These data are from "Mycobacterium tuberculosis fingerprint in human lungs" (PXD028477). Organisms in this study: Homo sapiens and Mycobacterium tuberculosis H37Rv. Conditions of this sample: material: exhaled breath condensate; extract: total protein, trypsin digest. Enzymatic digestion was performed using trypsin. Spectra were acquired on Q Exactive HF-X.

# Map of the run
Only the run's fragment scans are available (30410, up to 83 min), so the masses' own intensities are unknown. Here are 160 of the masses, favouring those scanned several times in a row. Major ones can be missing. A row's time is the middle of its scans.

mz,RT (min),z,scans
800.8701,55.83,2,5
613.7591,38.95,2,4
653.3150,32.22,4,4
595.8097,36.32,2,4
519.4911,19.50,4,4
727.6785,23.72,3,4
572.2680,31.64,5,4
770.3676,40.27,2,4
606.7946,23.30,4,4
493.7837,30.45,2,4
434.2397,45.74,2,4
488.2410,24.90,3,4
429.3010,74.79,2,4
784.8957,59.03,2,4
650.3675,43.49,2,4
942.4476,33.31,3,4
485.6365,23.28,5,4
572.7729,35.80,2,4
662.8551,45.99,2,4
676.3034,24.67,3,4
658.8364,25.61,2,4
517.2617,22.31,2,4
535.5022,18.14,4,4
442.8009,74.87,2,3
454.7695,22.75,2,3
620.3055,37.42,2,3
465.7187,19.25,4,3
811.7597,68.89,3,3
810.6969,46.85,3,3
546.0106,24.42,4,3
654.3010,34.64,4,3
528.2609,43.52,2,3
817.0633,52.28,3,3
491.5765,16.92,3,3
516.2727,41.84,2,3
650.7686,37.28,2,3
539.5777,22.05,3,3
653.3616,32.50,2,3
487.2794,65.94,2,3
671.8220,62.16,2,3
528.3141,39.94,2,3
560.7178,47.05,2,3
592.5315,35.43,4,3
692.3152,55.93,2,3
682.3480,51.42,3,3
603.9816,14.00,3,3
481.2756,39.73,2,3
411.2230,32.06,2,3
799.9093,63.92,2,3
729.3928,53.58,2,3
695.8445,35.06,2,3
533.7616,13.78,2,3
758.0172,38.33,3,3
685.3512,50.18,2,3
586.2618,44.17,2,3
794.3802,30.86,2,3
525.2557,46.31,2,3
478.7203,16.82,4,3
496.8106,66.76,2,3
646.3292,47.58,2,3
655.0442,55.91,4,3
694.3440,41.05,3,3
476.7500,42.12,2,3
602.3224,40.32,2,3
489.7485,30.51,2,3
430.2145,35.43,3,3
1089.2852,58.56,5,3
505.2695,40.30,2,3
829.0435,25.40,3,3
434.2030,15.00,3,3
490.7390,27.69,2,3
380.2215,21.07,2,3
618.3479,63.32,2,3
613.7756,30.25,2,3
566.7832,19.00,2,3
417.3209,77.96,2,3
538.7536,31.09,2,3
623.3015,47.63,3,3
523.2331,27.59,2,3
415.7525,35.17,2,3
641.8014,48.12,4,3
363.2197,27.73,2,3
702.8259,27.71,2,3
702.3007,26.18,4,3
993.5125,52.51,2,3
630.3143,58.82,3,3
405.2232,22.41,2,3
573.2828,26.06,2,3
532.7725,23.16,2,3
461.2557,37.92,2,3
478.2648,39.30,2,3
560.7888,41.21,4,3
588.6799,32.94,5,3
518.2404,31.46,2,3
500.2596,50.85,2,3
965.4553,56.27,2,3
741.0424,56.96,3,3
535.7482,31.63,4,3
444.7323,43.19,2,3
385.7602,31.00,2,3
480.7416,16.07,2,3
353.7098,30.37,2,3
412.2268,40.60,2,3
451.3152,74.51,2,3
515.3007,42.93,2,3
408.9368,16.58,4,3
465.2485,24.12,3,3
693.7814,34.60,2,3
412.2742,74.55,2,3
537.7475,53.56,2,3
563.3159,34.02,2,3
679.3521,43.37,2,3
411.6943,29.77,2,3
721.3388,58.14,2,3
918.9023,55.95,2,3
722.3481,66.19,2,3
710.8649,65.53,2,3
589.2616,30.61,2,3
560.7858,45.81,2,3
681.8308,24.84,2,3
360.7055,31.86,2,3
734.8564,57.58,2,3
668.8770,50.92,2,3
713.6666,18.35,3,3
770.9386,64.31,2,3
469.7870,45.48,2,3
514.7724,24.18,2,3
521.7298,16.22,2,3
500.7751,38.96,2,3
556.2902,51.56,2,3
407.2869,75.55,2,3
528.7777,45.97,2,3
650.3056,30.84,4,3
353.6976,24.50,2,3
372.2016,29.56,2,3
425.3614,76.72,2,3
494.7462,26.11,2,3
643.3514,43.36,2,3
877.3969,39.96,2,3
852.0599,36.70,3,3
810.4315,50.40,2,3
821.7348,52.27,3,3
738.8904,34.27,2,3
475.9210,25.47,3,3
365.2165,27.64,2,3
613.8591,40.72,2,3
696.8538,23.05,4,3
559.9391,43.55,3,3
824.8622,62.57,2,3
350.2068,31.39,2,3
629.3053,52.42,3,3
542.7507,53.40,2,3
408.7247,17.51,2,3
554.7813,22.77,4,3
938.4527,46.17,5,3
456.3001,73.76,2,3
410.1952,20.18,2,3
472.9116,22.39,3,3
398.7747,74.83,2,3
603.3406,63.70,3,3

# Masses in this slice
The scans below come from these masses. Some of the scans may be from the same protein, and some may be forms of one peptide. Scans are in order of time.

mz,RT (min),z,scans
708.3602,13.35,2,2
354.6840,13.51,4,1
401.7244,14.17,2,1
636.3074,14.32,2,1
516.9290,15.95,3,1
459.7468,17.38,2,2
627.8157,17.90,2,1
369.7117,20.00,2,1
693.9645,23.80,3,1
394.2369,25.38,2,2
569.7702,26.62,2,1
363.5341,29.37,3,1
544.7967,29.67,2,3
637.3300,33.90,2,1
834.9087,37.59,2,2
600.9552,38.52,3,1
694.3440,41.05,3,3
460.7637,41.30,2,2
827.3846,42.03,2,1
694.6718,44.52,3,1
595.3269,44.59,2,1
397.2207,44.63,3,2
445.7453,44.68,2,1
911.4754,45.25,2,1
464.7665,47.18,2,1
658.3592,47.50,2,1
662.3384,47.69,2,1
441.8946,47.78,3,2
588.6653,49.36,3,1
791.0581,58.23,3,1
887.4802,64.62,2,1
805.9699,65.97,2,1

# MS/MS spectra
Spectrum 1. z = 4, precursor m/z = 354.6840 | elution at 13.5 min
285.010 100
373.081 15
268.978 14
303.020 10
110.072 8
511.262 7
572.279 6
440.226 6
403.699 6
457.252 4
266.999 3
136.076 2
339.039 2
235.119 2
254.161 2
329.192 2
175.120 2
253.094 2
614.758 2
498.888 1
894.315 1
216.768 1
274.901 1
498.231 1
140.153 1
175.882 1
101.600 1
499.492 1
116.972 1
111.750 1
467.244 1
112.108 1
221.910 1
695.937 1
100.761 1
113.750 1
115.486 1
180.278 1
Putative IDs:
1. RPADAVPHDQPGR, 99%
From: ESX-3 secretion system protein EccC3 (eccC3, P9WNA9)
Interpreted peaks: Imm-H (110.072), y1 (175.120), b2 (254.161), y3 (329.192), y7^2+ (403.699), b4 (440.226), y4 (457.252), b5 (511.262), y5 (572.279)

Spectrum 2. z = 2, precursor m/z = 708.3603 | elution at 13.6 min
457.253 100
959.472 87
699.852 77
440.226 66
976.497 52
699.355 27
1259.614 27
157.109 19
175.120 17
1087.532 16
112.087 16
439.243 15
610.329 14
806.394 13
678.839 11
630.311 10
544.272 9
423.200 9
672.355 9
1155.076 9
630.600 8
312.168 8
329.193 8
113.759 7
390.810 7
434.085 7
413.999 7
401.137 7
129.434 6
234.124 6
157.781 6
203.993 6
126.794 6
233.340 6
Same neutral mass as scan 1, at another charge and at about the same time. Recurring here: scan 1's b4, y1, y3 and y4.
Putative IDs:
1. RPADAVPHDQPGR, 99%
From: ESX-3 secretion system protein EccC3 (eccC3, P9WNA9)
Interpreted peaks: Imm-R-NH3 (112.087), y1-H2O (157.109), y1 (175.120), y3-NH3 (312.168), y3 (329.193), b4-NH3 (423.200), y4-H2O (439.243), b4 (440.226), y4 (457.253), b10^2+ (544.272), b6 (610.329), y12^2+ (630.311), precursor-H2O^2+ (699.355), precursor-NH3^2+ (699.852), y7 (806.394), b9 (959.472), y9 (976.497), b10 (1087.532), y12 (1259.614)

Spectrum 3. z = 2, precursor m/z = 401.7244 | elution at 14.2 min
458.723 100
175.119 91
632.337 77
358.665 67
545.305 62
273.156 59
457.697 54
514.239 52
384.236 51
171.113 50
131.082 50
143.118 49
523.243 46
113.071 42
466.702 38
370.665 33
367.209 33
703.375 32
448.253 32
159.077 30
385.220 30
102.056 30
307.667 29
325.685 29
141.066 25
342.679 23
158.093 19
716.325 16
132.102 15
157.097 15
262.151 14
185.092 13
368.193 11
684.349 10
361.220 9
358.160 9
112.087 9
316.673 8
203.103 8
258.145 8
Putative IDs:
1. VASPSVSR, 99%
From: ESX-3 secretion system protein EccC3 (eccC3, P9WNA9)
Interpreted peaks: Imm-R-NH3 (112.087), a2 (143.118), y1-NH3 (158.093), b2 (171.113), y1 (175.119), b3 (258.145), y2 (262.151), y5^2+ (273.156), y6-H2O^2+ (307.667), y6^2+ (316.673), y3 (361.220), y4 (448.253), y5 (545.305), y6 (632.337), y7 (703.375)

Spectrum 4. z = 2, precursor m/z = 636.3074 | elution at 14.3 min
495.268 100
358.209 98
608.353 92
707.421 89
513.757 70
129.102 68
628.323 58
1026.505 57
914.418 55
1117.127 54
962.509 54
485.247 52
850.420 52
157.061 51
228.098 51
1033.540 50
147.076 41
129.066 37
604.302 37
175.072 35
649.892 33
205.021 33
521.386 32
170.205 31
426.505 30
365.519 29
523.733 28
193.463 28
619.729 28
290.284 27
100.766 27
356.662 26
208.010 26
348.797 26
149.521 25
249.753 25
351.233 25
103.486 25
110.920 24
Putative IDs:
1. SSAGN(+0.98)M(+15.99)VIHGGPK, 95%
From: ESX-3 secretion system protein EccC3 (eccC3, P9WNA9)
Interpreted peaks: int(AG) (129.066), y1-H2O (129.102), a2 (147.076), b2-H2O (157.061), b2 (175.072), b3-H2O (228.098), y4 (358.209), y9^2+ (485.247), y5 (495.268), y10^2+ (513.757), y6 (608.353), y7 (707.421), y10-CH4SO (962.509), y10 (1026.505), y11-CH4SO (1033.540)

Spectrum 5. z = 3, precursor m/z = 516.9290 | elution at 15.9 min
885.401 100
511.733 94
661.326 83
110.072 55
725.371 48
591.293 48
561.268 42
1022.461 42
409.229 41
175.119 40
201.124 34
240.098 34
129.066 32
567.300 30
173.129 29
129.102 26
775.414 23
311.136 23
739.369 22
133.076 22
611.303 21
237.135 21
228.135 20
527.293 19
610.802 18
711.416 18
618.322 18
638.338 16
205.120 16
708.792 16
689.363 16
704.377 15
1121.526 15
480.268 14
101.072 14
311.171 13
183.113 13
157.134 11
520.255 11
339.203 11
Putative IDs:
1. AGVTVVHC(+57.02)SASAPHR, 99%
From: ESX-3 secretion system protein EccC3 (eccC3, P9WNA9)
Interpreted peaks: a2 (101.072), Imm-H (110.072), b2 (129.066), int(VT-CO) (173.129), y1 (175.119), int(VT-H2O) (183.113), int(VT) (201.124), y3^2+ (205.120), b3 (228.135), int(VH) (237.135), b4-H2O (311.171), y3 (409.229), y4 (480.268), y9^2+ (511.733), y10^2+ (561.268), y5 (567.300), y11^2+ (610.802), y11^2+ M+1 (611.303), y6 (638.338), y12^2+ (661.326), y7 (725.371), y14^2+ (739.369), y8 (885.401), y9 (1022.461), y10 (1121.526)

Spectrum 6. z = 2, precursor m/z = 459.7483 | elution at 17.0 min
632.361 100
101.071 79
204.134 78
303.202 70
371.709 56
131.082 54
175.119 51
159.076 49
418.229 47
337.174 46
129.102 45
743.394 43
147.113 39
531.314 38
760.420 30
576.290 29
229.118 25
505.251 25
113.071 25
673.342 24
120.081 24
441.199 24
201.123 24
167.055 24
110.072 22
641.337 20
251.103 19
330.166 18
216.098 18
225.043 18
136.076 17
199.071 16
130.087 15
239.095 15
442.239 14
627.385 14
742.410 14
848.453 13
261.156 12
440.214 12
Putative IDs:
1. ASQTLDVGK, 99%
From: ESX-3 secretion system protein EccC3 (eccC3, P9WNA9)
Interpreted peaks: Imm-Q (101.071), y1-H2O (129.102), y1-NH3 (130.087), a2 (131.082), y1 (147.113), b2 (159.076), int(LD-CO) (201.123), y2 (204.134), int(SQ) (216.098), int(LD) (229.118), y3 (303.202), int(TLD) (330.166), y7-H2O^2+ (371.709), y4 (418.229), y5 (531.314), y6 (632.361), y7-H2O (742.410), y7-NH3 (743.394), y7 (760.420)

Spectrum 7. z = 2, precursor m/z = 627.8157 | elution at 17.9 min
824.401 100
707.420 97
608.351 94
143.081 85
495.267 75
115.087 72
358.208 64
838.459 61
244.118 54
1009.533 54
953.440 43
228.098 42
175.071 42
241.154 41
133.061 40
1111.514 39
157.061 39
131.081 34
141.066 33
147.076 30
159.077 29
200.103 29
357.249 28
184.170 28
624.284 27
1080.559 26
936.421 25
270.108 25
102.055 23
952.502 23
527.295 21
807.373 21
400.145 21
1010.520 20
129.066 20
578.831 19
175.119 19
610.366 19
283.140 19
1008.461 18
Compared with scan 4, the neutral mass is about 16.98 Da lighter. Shared peaks include scan 4's b2, y4, y5, y6 and y7.
Putative IDs:
1. SSAGNMVIHGGPK, 99%
From: ESX-3 secretion system protein EccC3 (eccC3, P9WNA9)
Interpreted peaks: int(AG) (129.066), int(SA-CO) (131.081), int(SA-H2O) (141.066), a2 (147.076), b2-H2O (157.061), int(SA) (159.077), b2 (175.071), b3-H2O (228.098), y4 (358.208), b5-NH3 (400.145), y5 (495.267), y6 (608.351), y7 (707.420), y8 (838.459), y9 (952.502), y11 (1080.559)

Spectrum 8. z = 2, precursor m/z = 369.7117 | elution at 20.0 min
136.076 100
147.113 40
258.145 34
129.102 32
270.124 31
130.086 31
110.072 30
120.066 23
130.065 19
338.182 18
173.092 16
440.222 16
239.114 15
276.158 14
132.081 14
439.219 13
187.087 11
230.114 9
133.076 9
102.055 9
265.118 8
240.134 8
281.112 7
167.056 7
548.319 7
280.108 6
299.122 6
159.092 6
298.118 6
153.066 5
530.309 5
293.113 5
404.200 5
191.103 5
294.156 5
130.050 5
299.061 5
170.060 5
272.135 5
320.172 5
Putative IDs:
1. HTVPLAT, 95%
From: ESX-3 secretion system protein EccC3 (eccC3, P9WNA9)
Interpreted peaks: y1-H2O (102.055), Imm-H (110.072), y1 (120.066), y2-H2O (173.092), y2 (191.103), b2 (239.114), b3-H2O (320.172), b3 (338.182), b5-H2O (530.309), b5 (548.319)

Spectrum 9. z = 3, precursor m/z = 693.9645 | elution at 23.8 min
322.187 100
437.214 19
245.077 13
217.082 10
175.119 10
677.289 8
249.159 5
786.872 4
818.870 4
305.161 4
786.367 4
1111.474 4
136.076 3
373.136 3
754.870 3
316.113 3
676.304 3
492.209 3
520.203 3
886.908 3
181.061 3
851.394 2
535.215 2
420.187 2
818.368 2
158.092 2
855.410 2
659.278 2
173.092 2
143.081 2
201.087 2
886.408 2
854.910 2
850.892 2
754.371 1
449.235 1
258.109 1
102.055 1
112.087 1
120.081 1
Putative IDs:
1. DEAEGGMGPHGLM(+31.99)IGM(+15.99)TGSGK, 15%
2. DEAEGGM(+15.99)GPHGLM(+31.99)IGMTGSGK, 15%
3. DEAEGGM(+15.99)GPHGLMIGM(+31.99)TGSGK, 5%
4. another sequence or form, 65%
These differ only in where the modification sits.
From: ESX-3 secretion system protein EccC3 (eccC3, P9WNA9), if the peptide is right
Interpreted peaks, assuming the first: Imm-E (102.055), a2 (217.082), b2 (245.077), b3 (316.113), y5 (449.235), y17-CH4SO^2+ (786.367), y17-CH4SO^2+ M+1 (786.872), y17^2+ (818.368)

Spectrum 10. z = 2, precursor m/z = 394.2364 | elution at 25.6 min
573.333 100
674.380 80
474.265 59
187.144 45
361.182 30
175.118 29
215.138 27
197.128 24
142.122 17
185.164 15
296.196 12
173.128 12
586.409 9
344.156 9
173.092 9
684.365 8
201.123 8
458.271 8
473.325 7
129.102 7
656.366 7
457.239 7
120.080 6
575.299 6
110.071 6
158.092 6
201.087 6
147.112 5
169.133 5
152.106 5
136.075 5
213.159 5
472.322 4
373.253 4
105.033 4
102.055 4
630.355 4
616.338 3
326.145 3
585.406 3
Putative IDs:
1. ITVLGER, 99%
From: ESX-3 secretion system protein EccC3 (eccC3, P9WNA9)
Interpreted peaks: Imm-E (102.055), y1-NH3 (158.092), int(TV-CO) (173.128), y1 (175.118), int(VL-CO) (185.164), a2 (187.144), b2-H2O (197.128), int(TV) (201.123), int(VL) (213.159), b2 (215.138), b3-H2O (296.196), y3-NH3 (344.156), y3 (361.182), y4-NH3 (457.239), y4 (474.265), y5 (573.333), y6-H2O (656.366), y6 (674.380)

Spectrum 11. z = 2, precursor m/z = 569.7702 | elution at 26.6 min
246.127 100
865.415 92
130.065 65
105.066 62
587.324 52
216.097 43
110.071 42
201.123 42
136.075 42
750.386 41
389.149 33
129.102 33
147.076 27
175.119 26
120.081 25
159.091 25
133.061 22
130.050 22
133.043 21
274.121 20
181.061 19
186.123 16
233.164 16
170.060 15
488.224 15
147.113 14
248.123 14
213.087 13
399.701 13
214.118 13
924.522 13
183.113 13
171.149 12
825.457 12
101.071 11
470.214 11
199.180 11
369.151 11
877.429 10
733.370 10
Putative IDs:
1. C(+57.02)LDYGGGQLR, 75%
2. another sequence or form, 25%
From: ESX-3 secretion system protein EccC3 (eccC3, P9WNA9), if the peptide is right
Interpreted peaks: Imm-Q (101.071), a1 (133.043), Imm-Y (136.075), y1 (175.119), a2 (246.127), b2 (274.121), b3 (389.149), y6 (587.324), y7 (750.386), y8 (865.415)

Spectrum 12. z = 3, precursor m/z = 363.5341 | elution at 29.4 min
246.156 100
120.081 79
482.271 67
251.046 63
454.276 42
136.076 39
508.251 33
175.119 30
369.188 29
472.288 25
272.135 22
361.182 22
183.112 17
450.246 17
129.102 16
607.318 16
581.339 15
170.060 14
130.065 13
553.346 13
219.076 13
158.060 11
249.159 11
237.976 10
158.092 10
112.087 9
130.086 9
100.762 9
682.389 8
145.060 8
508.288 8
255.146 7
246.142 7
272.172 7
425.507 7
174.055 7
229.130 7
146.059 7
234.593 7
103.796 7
Putative IDs:
1. RDPLVFDAR, 99%
From: ESX-3 secretion system protein EccC3 (eccC3, P9WNA9)
Interpreted peaks: Imm-R-NH3 (112.087), Imm-F (120.081), y1-NH3 (158.092), y1 (175.119), y2-NH3 (229.130), y2 (246.156), b2 (272.135), y3 (361.182), b3 (369.188), a4 (454.276), b4 (482.271), y4 (508.251), a5 (553.346), b5 (581.339), y5 (607.318)

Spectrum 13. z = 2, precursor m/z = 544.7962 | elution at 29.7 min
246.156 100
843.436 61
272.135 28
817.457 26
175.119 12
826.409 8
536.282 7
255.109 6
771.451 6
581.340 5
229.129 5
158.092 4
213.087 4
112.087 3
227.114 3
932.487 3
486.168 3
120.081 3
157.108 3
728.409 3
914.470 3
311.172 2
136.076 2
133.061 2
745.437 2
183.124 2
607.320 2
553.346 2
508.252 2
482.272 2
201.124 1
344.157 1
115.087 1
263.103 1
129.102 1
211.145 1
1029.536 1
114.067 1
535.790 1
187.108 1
The same neutral mass as scan 12, at another charge and at about the same time. Recurring here: that scan's b2, b4, b5, y1, y2, y4 and y5.
Putative IDs:
1. RDPLVFDAR, 99%
From: ESX-3 secretion system protein EccC3 (eccC3, P9WNA9)
Interpreted peaks: Imm-R-NH3 (112.087), Imm-F (120.081), y1-H2O (157.108), y1-NH3 (158.092), y1 (175.119), int(PL) (211.145), int(DP) (213.087), y2-NH3 (229.129), y2 (246.156), b2-NH3 (255.109), int(FD) (263.103), b2 (272.135), y3-NH3 (344.157), b4 (482.272), y4 (508.252), precursor-H2O^2+ (535.790), precursor-NH3^2+ (536.282), a5 (553.346), b5 (581.340), y5 (607.320), b6 (728.409), y7 (817.457), b7-NH3 (826.409), b7 (843.436), b8 (914.470), y8 (932.487)

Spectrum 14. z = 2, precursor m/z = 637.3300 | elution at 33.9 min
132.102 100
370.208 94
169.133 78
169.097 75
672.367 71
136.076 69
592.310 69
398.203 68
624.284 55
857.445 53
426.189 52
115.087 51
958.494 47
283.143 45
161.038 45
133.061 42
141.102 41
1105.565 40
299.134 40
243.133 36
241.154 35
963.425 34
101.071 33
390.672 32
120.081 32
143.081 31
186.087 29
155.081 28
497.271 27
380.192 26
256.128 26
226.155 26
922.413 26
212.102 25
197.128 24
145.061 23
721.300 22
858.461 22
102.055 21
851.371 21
Putative IDs:
1. PAFTGQPTDALR, 90%
From: ESX-3 secretion system protein EccC3 (eccC3, P9WNA9)
Interpreted peaks: Imm-Q (101.071), Imm-F (120.081), a2 (141.102), b2 (169.097), y6 (672.367), y8 (857.445), y9 (958.494), y10 (1105.565)

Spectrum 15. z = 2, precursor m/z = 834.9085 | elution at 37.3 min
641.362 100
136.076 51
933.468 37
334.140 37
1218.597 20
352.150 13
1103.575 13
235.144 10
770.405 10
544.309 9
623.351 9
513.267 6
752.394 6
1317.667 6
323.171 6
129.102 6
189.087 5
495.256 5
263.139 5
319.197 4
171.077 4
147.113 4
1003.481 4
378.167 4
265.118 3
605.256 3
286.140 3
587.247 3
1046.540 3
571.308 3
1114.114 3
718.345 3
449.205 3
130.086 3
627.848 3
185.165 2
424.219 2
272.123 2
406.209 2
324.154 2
Putative IDs:
1. STYVDGIYEPPQTAK, 99%
From: ESX-3 secretion system protein EccC3 (eccC3, P9WNA9)
Interpreted peaks: y1-H2O (129.102), y1-NH3 (130.086), Imm-Y (136.076), y1 (147.113), b2-H2O (171.077), b2 (189.087), int(YV-CO) (235.144), int(YV) (263.139), int(TY) (265.118), int(VDG) (272.123), int(DGI) (286.140), y3 (319.197), int(PPQ) (323.171), a3 (324.154), b3-H2O (334.140), b3 (352.150), int(YVD) (378.167), int(PPQT) (424.219), int(DGIY) (449.205), int(PPQTA) (495.256), y5 (544.309), b6-H2O (605.256), y6-H2O (623.351), y6 (641.362), b7-H2O (718.345), y7-H2O (752.394), y7 (770.405), y8 (933.468), y10 (1103.575), y11 (1218.597), y12 (1317.667)

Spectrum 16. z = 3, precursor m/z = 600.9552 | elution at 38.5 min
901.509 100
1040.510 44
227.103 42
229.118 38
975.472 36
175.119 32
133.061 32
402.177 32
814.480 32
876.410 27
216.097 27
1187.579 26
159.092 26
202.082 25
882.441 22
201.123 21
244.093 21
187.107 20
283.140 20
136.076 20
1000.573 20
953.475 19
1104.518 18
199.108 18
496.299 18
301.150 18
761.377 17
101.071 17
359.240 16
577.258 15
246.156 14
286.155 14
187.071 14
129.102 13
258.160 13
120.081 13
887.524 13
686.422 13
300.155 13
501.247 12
Putative IDs:
1. IDAADQFSADEAAHLAR, 99%
From: ESX-3 secretion system protein EccC3 (eccC3, P9WNA9)
Interpreted peaks: Imm-Q (101.071), Imm-F (120.081), y1 (175.119), a2 (201.123), b2 (229.118), y2 (246.156), b3 (300.155), y3 (359.240), y4 (496.299), y8 (882.441), y9 (953.475), y10 (1040.510), y11 (1187.579)

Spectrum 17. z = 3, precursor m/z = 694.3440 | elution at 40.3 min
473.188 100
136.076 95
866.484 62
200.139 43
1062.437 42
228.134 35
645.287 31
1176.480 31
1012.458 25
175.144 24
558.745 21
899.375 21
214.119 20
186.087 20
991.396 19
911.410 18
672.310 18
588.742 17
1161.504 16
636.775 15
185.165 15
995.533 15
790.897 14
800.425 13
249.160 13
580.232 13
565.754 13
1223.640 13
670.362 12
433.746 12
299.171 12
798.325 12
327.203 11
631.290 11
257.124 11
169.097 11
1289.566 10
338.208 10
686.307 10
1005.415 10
Putative IDs:
1. VNDTADEIDLEPVSHSALR, 90%
From: ESX-3 secretion system protein EccC3 (eccC3, P9WNA9)
Interpreted peaks: b2 (214.119), y8^2+ (433.746), y6 (670.362), y14^2+ (790.897), y8 (866.484), y9 (995.533), y11 (1223.640)

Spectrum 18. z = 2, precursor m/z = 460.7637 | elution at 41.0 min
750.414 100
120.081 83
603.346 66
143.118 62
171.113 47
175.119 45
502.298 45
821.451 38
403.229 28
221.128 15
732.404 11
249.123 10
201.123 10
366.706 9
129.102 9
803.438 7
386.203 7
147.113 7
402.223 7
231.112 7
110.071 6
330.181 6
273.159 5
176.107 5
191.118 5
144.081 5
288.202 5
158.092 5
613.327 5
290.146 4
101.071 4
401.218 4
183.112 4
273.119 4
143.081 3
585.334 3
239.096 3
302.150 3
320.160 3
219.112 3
Putative IDs:
1. VAFTVLDR, 99%
From: ESX-3 secretion system protein EccC3 (eccC3, P9WNA9)
Interpreted peaks: Imm-F (120.081), a2 (143.118), y1-NH3 (158.092), b2 (171.113), y1 (175.119), int(TV-H2O) (183.112), int(AF-CO) (191.118), int(TV) (201.123), int(AF) (219.112), int(FT-CO) (221.128), int(FT-H2O) (231.112), int(FT) (249.123), y2-NH3 (273.119), y2 (290.146), int(AFT-H2O) (302.150), int(AFT) (320.160), y6-H2O^2+ (366.706), y3-NH3 (386.203), b4-H2O (401.218), y7-H2O^2+ (402.223), y3 (403.229), y4 (502.298), y5-H2O (585.334), y5 (603.346), y6-H2O (732.404), y6 (750.414), y7-H2O (803.438), y7 (821.451)

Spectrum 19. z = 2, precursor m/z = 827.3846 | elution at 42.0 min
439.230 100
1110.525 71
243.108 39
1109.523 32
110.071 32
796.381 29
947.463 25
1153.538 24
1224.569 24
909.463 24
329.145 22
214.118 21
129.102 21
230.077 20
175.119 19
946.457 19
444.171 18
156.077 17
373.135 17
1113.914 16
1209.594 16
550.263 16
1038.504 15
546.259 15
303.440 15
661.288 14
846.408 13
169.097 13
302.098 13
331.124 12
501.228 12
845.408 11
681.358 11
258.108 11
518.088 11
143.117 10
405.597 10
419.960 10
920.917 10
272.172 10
Relative to scan 17, the neutral mass is about 427.26 Da lighter. The peaks in common include scan 17's b2. Moved by the same mass: that scan's y6 to 243.108 (y2 here), y8 to 439.230 (y4 here), y11 to 796.381 (y7 here).
Putative IDs:
1. VNDTADEIDLEPVSH, 99%
From: ESX-3 secretion system protein EccC3 (eccC3, P9WNA9)
Interpreted peaks: Imm-H (110.071), y1 (156.077), b2 (214.118), int(ND) (230.077), y2 (243.108), b3 (329.145), int(NDT) (331.124), y4 (439.230), b5 (501.228), y5-H2O (550.263), y6 (681.358), y7 (796.381), y8 (909.463), y9 (1038.504), y10 (1153.538), y11 (1224.569)

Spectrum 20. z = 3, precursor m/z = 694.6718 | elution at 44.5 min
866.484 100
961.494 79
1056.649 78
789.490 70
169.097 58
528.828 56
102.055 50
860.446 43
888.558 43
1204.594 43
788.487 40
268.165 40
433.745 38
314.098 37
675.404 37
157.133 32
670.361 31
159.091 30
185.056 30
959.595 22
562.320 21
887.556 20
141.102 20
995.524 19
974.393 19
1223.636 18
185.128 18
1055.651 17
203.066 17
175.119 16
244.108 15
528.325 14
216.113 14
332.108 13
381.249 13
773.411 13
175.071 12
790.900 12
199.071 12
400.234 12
Against scan 17, this peptide measures about 0.98 Da heavier. The peaks in common include that scan's y6, y8, y8^2+, y9, y11 and y14^2+.
Putative IDs:
1. VN(+0.98)DTADEIDLEPVSHSALR, 85%
2. another sequence or form, 15%
From: ESX-3 secretion system protein EccC3 (eccC3, P9WNA9)
Interpreted peaks: Imm-E (102.055), y1 (175.119), y8^2+ (433.745), y6 (670.361), y14^2+ (790.900), y8 (866.484), b9 (974.393), y9 (995.524), y11 (1223.636)

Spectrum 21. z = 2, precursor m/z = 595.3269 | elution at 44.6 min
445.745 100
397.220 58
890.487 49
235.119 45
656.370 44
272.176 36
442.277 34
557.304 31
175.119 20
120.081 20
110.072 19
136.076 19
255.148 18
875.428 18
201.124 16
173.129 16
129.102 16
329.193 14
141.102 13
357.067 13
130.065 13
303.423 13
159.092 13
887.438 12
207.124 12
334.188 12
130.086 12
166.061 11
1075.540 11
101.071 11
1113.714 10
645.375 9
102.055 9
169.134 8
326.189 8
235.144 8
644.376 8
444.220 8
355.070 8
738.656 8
Putative IDs:
1. WLPHVDIPGR, 99%
From: ESX-3 secretion system protein EccC3 (eccC3, P9WNA9)
Interpreted peaks: Imm-H (110.072), Imm-W (159.092), y1 (175.119), int(PH-CO) (207.124), int(PH) (235.119), a2 (272.176), y3 (329.193), int(PHV) (334.188), b3 (397.220), y4 (442.277), y8^2+ (445.745), y5 (557.304), y6 (656.370), y8 (890.487)

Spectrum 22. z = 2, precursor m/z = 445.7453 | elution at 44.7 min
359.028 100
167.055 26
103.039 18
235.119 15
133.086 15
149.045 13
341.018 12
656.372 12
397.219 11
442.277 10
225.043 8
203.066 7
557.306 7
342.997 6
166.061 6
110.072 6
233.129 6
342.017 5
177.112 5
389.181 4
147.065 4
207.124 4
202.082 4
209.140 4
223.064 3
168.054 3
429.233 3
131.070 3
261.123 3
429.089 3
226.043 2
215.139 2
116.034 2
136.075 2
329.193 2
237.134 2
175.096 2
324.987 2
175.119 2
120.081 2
Compared with scan 21, the neutral mass is about 299.16 Da lighter. Shared peaks include that scan's y1, y3, y4, y5 and y6.
Putative IDs:
1. PHVDIPGR, 99%
From: ESX-3 secretion system protein EccC3 (eccC3, P9WNA9)
Interpreted peaks: Imm-H (110.072), y1 (175.119), a2 (207.124), b2 (235.119), y3 (329.193), y7^2+ (397.219), y4 (442.277), y5 (557.306), y6 (656.372)

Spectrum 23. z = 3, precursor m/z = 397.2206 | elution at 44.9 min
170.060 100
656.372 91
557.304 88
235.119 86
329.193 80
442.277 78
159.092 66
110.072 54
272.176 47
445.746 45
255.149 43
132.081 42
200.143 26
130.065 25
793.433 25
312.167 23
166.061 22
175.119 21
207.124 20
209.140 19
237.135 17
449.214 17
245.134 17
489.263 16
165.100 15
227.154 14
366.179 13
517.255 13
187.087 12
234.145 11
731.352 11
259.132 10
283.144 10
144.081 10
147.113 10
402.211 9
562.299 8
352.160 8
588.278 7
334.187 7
Same neutral mass as scan 21, at another charge and at about the same time. Recurring here: that scan's y1, y3, y4, y5, y6 and y8^2+.
Putative IDs:
1. WLPHVDIPGR, 99%
From: ESX-3 secretion system protein EccC3 (eccC3, P9WNA9)
Interpreted peaks: Imm-H (110.072), Imm-W (159.092), y3^2+ (165.100), y1 (175.119), int(PH-CO) (207.124), int(HV-CO) (209.140), int(PH) (235.119), int(HV) (237.135), a2 (272.176), y3-NH3 (312.167), y3 (329.193), int(PHV) (334.187), int(HVD) (352.160), y4 (442.277), y8^2+ (445.746), int(PHVD) (449.214), y5 (557.304), int(PHVDI) (562.299), y6 (656.372), y7 (793.433)

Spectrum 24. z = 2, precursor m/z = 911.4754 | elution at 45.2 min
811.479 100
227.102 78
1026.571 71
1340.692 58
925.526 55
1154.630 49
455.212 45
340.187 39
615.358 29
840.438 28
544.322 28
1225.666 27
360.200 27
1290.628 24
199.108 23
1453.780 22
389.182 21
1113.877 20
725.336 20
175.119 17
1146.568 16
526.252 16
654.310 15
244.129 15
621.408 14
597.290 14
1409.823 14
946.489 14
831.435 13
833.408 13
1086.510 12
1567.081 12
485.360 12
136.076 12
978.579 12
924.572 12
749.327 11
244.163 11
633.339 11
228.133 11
Putative IDs:
1. AAPELDAQTNPVAAINAR, 99%
From: ESX-3 secretion system protein EccC3 (eccC3, P9WNA9)
Interpreted peaks: y1 (175.119), int(PE-CO) (199.108), int(PE) (227.102), int(IN) (228.133), int(PEL) (340.187), y3 (360.200), int(PELD) (455.212), int(PELDA) (526.252), y5 (544.322), b6 (597.290), y6 (615.358), int(PELDAQ) (654.310), y8 (811.479), y16-H2O^2+ (831.435), y16^2+ (840.438), y9 (925.526), y10 (1026.571), y11 (1154.630), y12 (1225.666), y13 (1340.692), y14 (1453.780)

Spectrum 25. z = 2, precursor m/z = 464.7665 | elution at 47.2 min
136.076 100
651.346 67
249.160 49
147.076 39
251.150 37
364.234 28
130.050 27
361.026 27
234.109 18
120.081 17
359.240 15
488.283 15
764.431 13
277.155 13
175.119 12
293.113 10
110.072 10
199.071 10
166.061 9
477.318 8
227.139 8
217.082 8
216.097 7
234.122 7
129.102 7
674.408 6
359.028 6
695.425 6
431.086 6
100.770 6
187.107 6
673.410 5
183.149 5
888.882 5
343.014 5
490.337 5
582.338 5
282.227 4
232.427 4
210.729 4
Putative IDs:
1. IHILFASQ, 99%
From: ESX-3 secretion system protein EccC3 (eccC3, P9WNA9)
Interpreted peaks: Imm-H (110.072), Imm-F (120.081), y1-NH3 (130.050), y1 (147.076), y2-H2O (216.097), y2-NH3 (217.082), y2 (234.109), b2 (251.150), b3 (364.234), b4 (477.318), b6 (695.425)

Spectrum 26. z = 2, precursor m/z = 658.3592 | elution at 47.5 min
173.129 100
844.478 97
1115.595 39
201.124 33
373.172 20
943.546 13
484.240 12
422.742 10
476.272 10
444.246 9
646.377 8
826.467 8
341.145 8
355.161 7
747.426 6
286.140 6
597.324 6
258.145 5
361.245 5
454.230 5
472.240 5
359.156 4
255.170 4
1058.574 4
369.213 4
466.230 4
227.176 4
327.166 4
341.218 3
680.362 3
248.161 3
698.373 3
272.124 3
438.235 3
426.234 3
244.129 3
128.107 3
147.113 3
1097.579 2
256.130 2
Putative IDs:
1. SIGDVPTGIDLTK, 99%
From: ESX-3 secretion system protein EccC3 (eccC3, P9WNA9)
Interpreted peaks: y1 (147.113), a2 (173.129), b2 (201.124), y2 (248.161), int(PTG) (256.130), b3 (258.145), int(GDV) (272.124), int(IGD) (286.140), b4-H2O (355.161), y3 (361.245), int(PTGI) (369.213), b4 (373.172), y8^2+ (422.742), a5 (444.246), b5-H2O (454.230), b5 (472.240), y4 (476.272), int(PTGID) (484.240), int(PTGIDL) (597.324), y6 (646.377), y7 (747.426), y8-H2O (826.467), y8 (844.478), y9 (943.546), y10 (1058.574), y11-H2O (1097.579), y11 (1115.595)

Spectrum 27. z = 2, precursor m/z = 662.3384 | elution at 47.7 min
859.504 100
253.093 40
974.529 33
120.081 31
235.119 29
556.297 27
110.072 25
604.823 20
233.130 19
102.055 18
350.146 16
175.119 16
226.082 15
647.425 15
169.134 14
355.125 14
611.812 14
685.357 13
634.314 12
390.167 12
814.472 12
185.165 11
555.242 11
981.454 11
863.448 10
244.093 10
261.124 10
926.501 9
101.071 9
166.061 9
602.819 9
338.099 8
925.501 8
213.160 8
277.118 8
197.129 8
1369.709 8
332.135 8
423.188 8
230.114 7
Putative IDs:
1. DPHDPDFLVLR, 99%
From: ESX-3 secretion system protein EccC3 (eccC3, P9WNA9)
Interpreted peaks: Imm-H (110.072), Imm-F (120.081), y1 (175.119), int(LV-CO) (185.165), int(LV) (213.160), int(PH) (235.119), int(HD) (253.093), b3-H2O (332.135), b3 (350.146), y9^2+ (556.297), y10^2+ (604.823), y5 (647.425), y7 (859.504), y8 (974.529)

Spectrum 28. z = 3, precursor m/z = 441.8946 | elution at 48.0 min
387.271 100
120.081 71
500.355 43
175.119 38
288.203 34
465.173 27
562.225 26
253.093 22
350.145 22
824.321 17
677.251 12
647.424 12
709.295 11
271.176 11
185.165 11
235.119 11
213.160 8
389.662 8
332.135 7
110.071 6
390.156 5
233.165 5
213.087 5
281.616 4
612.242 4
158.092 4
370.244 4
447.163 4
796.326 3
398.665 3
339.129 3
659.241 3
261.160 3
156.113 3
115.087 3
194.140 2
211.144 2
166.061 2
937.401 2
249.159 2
The same neutral mass as scan 27, in a different charge state and at about the same time. Recurring here: that scan's b3, y1 and y5.
Putative IDs:
1. DPHDPDFLVLR, 99%
From: ESX-3 secretion system protein EccC3 (eccC3, P9WNA9)
Interpreted peaks: Imm-H (110.071), Imm-F (120.081), y1-NH3 (158.092), y1 (175.119), int(LV-CO) (185.165), y3^2+ (194.140), b2 (213.087), int(LV) (213.160), int(FL-CO) (233.165), int(PH) (235.119), int(HD) (253.093), int(FL) (261.160), y2-NH3 (271.176), b5^2+ (281.616), y2 (288.203), b3-H2O (332.135), b6^2+ (339.129), b3 (350.145), y3-NH3 (370.244), y3 (387.271), b4-H2O (447.163), b4 (465.173), y4 (500.355), b5 (562.225), y5 (647.424), b6-H2O (659.241), b6 (677.251), int(PHDPDF) (709.295), a7 (796.326), b7 (824.321), b8 (937.401)

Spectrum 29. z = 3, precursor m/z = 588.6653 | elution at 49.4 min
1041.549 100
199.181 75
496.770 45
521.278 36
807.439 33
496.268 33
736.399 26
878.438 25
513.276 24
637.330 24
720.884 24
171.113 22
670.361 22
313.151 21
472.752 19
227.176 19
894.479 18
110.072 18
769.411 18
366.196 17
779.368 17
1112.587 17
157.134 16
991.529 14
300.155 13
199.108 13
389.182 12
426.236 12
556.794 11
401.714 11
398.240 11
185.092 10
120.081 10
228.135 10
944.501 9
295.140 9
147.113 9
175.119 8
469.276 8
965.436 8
Putative IDs:
1. LLPTNLAPHAVGELYR, 99%
From: ESX-3 secretion system protein EccC3 (eccC3, P9WNA9)
Interpreted peaks: Imm-H (110.072), int(AV) (171.113), y1 (175.119), int(PT) (199.108), a2 (199.181), b2 (227.176), int(NL) (228.135), int(PTN-H2O) (295.140), int(GEL) (300.155), int(PTN) (313.151), int(LPTN) (426.236), y8^2+ (472.752), y14^3+ (513.276), y9^2+ (521.278), y10^2+ (556.794), y5 (637.330), y12^2+ (670.361), y13^2+ (720.884), y6 (736.399), y14^2+ (769.411), y7 (807.439), y8 (944.501), y9 (1041.549), y10 (1112.587)

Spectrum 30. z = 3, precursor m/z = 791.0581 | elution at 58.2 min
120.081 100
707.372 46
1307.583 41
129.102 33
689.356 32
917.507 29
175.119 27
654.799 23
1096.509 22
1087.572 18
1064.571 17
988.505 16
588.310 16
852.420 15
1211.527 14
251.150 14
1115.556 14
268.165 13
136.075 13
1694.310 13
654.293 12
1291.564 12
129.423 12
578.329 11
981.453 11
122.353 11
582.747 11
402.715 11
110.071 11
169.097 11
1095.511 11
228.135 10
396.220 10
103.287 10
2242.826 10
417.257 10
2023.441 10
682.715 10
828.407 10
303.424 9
Putative IDs:
1. LHLVDEPLFPDNEYTANIDR, 99%
From: ESX-3 secretion system protein EccC3 (eccC3, P9WNA9)
Interpreted peaks: Imm-H (110.071), Imm-F (120.081), Imm-Y (136.075), y1 (175.119), int(NI) (228.135), b2 (251.150), b7^2+ (402.715), b5 (578.329), y5 (588.310), y11^2+ (654.293), y6 (689.356), b6 (707.372), y7 (852.420), b8 (917.507), y8 (981.453), b9 (1064.571), y9 (1095.511), y11 (1307.583)

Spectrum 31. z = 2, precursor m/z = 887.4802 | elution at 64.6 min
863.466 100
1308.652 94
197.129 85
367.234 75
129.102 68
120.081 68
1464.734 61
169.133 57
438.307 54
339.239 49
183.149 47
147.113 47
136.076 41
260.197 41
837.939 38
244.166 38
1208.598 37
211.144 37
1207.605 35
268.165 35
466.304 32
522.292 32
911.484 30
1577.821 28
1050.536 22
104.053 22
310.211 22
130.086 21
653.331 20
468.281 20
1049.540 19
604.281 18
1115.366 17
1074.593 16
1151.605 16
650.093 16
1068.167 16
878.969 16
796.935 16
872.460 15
Putative IDs:
1. VPIGVTGTGEPLMFDLK, 99%
From: ESX-3 secretion system protein EccC3 (eccC3, P9WNA9)
Interpreted peaks: Imm-M (104.053), Imm-F (120.081), y1-H2O (129.102), y1-NH3 (130.086), y1 (147.113), a2 (169.133), int(PI-CO) (183.149), b2 (197.129), int(PI) (211.144), y2 (260.197), int(PIG) (268.165), b3 (310.211), a4 (339.239), b4 (367.234), a5 (438.307), b5 (466.304), int(PIGVT) (468.281), y4 (522.292), int(PLMFD) (604.281), y5 (653.331), y16^2+ (837.939), y7 (863.466), precursor-NH3^2+ (878.969), b10 (911.484), y9 (1049.540), y9 M+1 (1050.536), y11 (1207.605), y11 M+1 (1208.598), y12 (1308.652), y14 (1464.734), y15 (1577.821)

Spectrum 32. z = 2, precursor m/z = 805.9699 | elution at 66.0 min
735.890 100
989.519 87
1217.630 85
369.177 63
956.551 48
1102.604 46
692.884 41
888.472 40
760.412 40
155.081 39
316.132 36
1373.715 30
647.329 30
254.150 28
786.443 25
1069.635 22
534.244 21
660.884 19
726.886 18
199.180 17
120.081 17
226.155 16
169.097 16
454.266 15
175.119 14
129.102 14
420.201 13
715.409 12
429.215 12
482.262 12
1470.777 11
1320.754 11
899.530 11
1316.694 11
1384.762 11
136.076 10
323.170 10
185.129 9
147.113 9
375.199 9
Putative IDs:
1. IIPAM(+15.99)LGLANLIEAR, 99%
From: ESX-3 secretion system protein EccC3 (eccC3, P9WNA9)
Interpreted peaks: y1 (175.119), a2 (199.180), y3 (375.199), y13-CH4SO^2+ (660.884), y13^2+ (692.884), y6 (715.409), y7 (786.443), y8 (899.530), y9 (956.551), y10 (1069.635), y13-CH4SO (1320.754), y13 (1384.762)

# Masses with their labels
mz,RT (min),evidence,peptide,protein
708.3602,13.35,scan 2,RPADAVPHDQPGR,eccC3
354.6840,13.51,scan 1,RPADAVPHDQPGR,eccC3
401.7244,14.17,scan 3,VASPSVSR,eccC3
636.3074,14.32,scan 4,SSAGN(+0.98)M(+15.99)VIHGGPK,eccC3
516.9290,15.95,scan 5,AGVTVVHC(+57.02)SASAPHR,eccC3
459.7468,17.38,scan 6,ASQTLDVGK,eccC3
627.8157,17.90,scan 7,SSAGNMVIHGGPK,eccC3
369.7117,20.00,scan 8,HTVPLAT,eccC3
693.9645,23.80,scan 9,DEAEGGMGPHGLM(+31.99)IGM(+15.99)TGSGK (only a guess),"eccC3, if the peptide is right"
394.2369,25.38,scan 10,ITVLGER,eccC3
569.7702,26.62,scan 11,C(+57.02)LDYGGGQLR (uncertain),"eccC3, if the peptide is right"
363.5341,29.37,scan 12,RDPLVFDAR,eccC3
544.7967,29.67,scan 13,RDPLVFDAR,eccC3
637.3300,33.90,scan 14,PAFTGQPTDALR,eccC3
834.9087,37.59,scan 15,STYVDGIYEPPQTAK,eccC3
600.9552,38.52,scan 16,IDAADQFSADEAAHLAR,eccC3
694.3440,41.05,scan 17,VNDTADEIDLEPVSHSALR,eccC3
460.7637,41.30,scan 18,VAFTVLDR,eccC3
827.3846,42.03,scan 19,VNDTADEIDLEPVSH,eccC3
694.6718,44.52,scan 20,VN(+0.98)DTADEIDLEPVSHSALR,eccC3
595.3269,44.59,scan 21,WLPHVDIPGR,eccC3
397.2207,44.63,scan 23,WLPHVDIPGR,eccC3
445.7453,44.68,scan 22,PHVDIPGR,eccC3
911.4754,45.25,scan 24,AAPELDAQTNPVAAINAR,eccC3
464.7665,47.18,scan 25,IHILFASQ,eccC3
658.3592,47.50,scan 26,SIGDVPTGIDLTK,eccC3
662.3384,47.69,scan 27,DPHDPDFLVLR,eccC3
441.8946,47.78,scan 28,DPHDPDFLVLR,eccC3
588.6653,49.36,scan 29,LLPTNLAPHAVGELYR,eccC3
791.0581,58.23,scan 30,LHLVDEPLFPDNEYTANIDR,eccC3
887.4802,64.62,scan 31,VPIGVTGTGEPLMFDLK,eccC3
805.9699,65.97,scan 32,IIPAM(+15.99)LGLANLIEAR,eccC3

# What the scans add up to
- Scans 1, 2, 3, 4, 5, 6, 7, 8, 10, 12, 13, 14, 15, 16, 17, 18, 19, 20, 21, 22, 23, 24, 25, 26, 27, 28, 29, 30, 31 and 32: 24 peptides of ESX-3 secretion system protein EccC3 (eccC3, P9WNA9). These scans cover residues 149-159, 163-169, 173-191, 199-211, 215-221, 263-272, 301-312, 335-349, 379-395, 448-464, 626-639, 655-662, 698-712, 811-832, 1009-1021, 1033-1050, 1061-1076, 1133-1140 and 1142-1176 of its 1330 residues. Scans 9 and 11 may belong here too.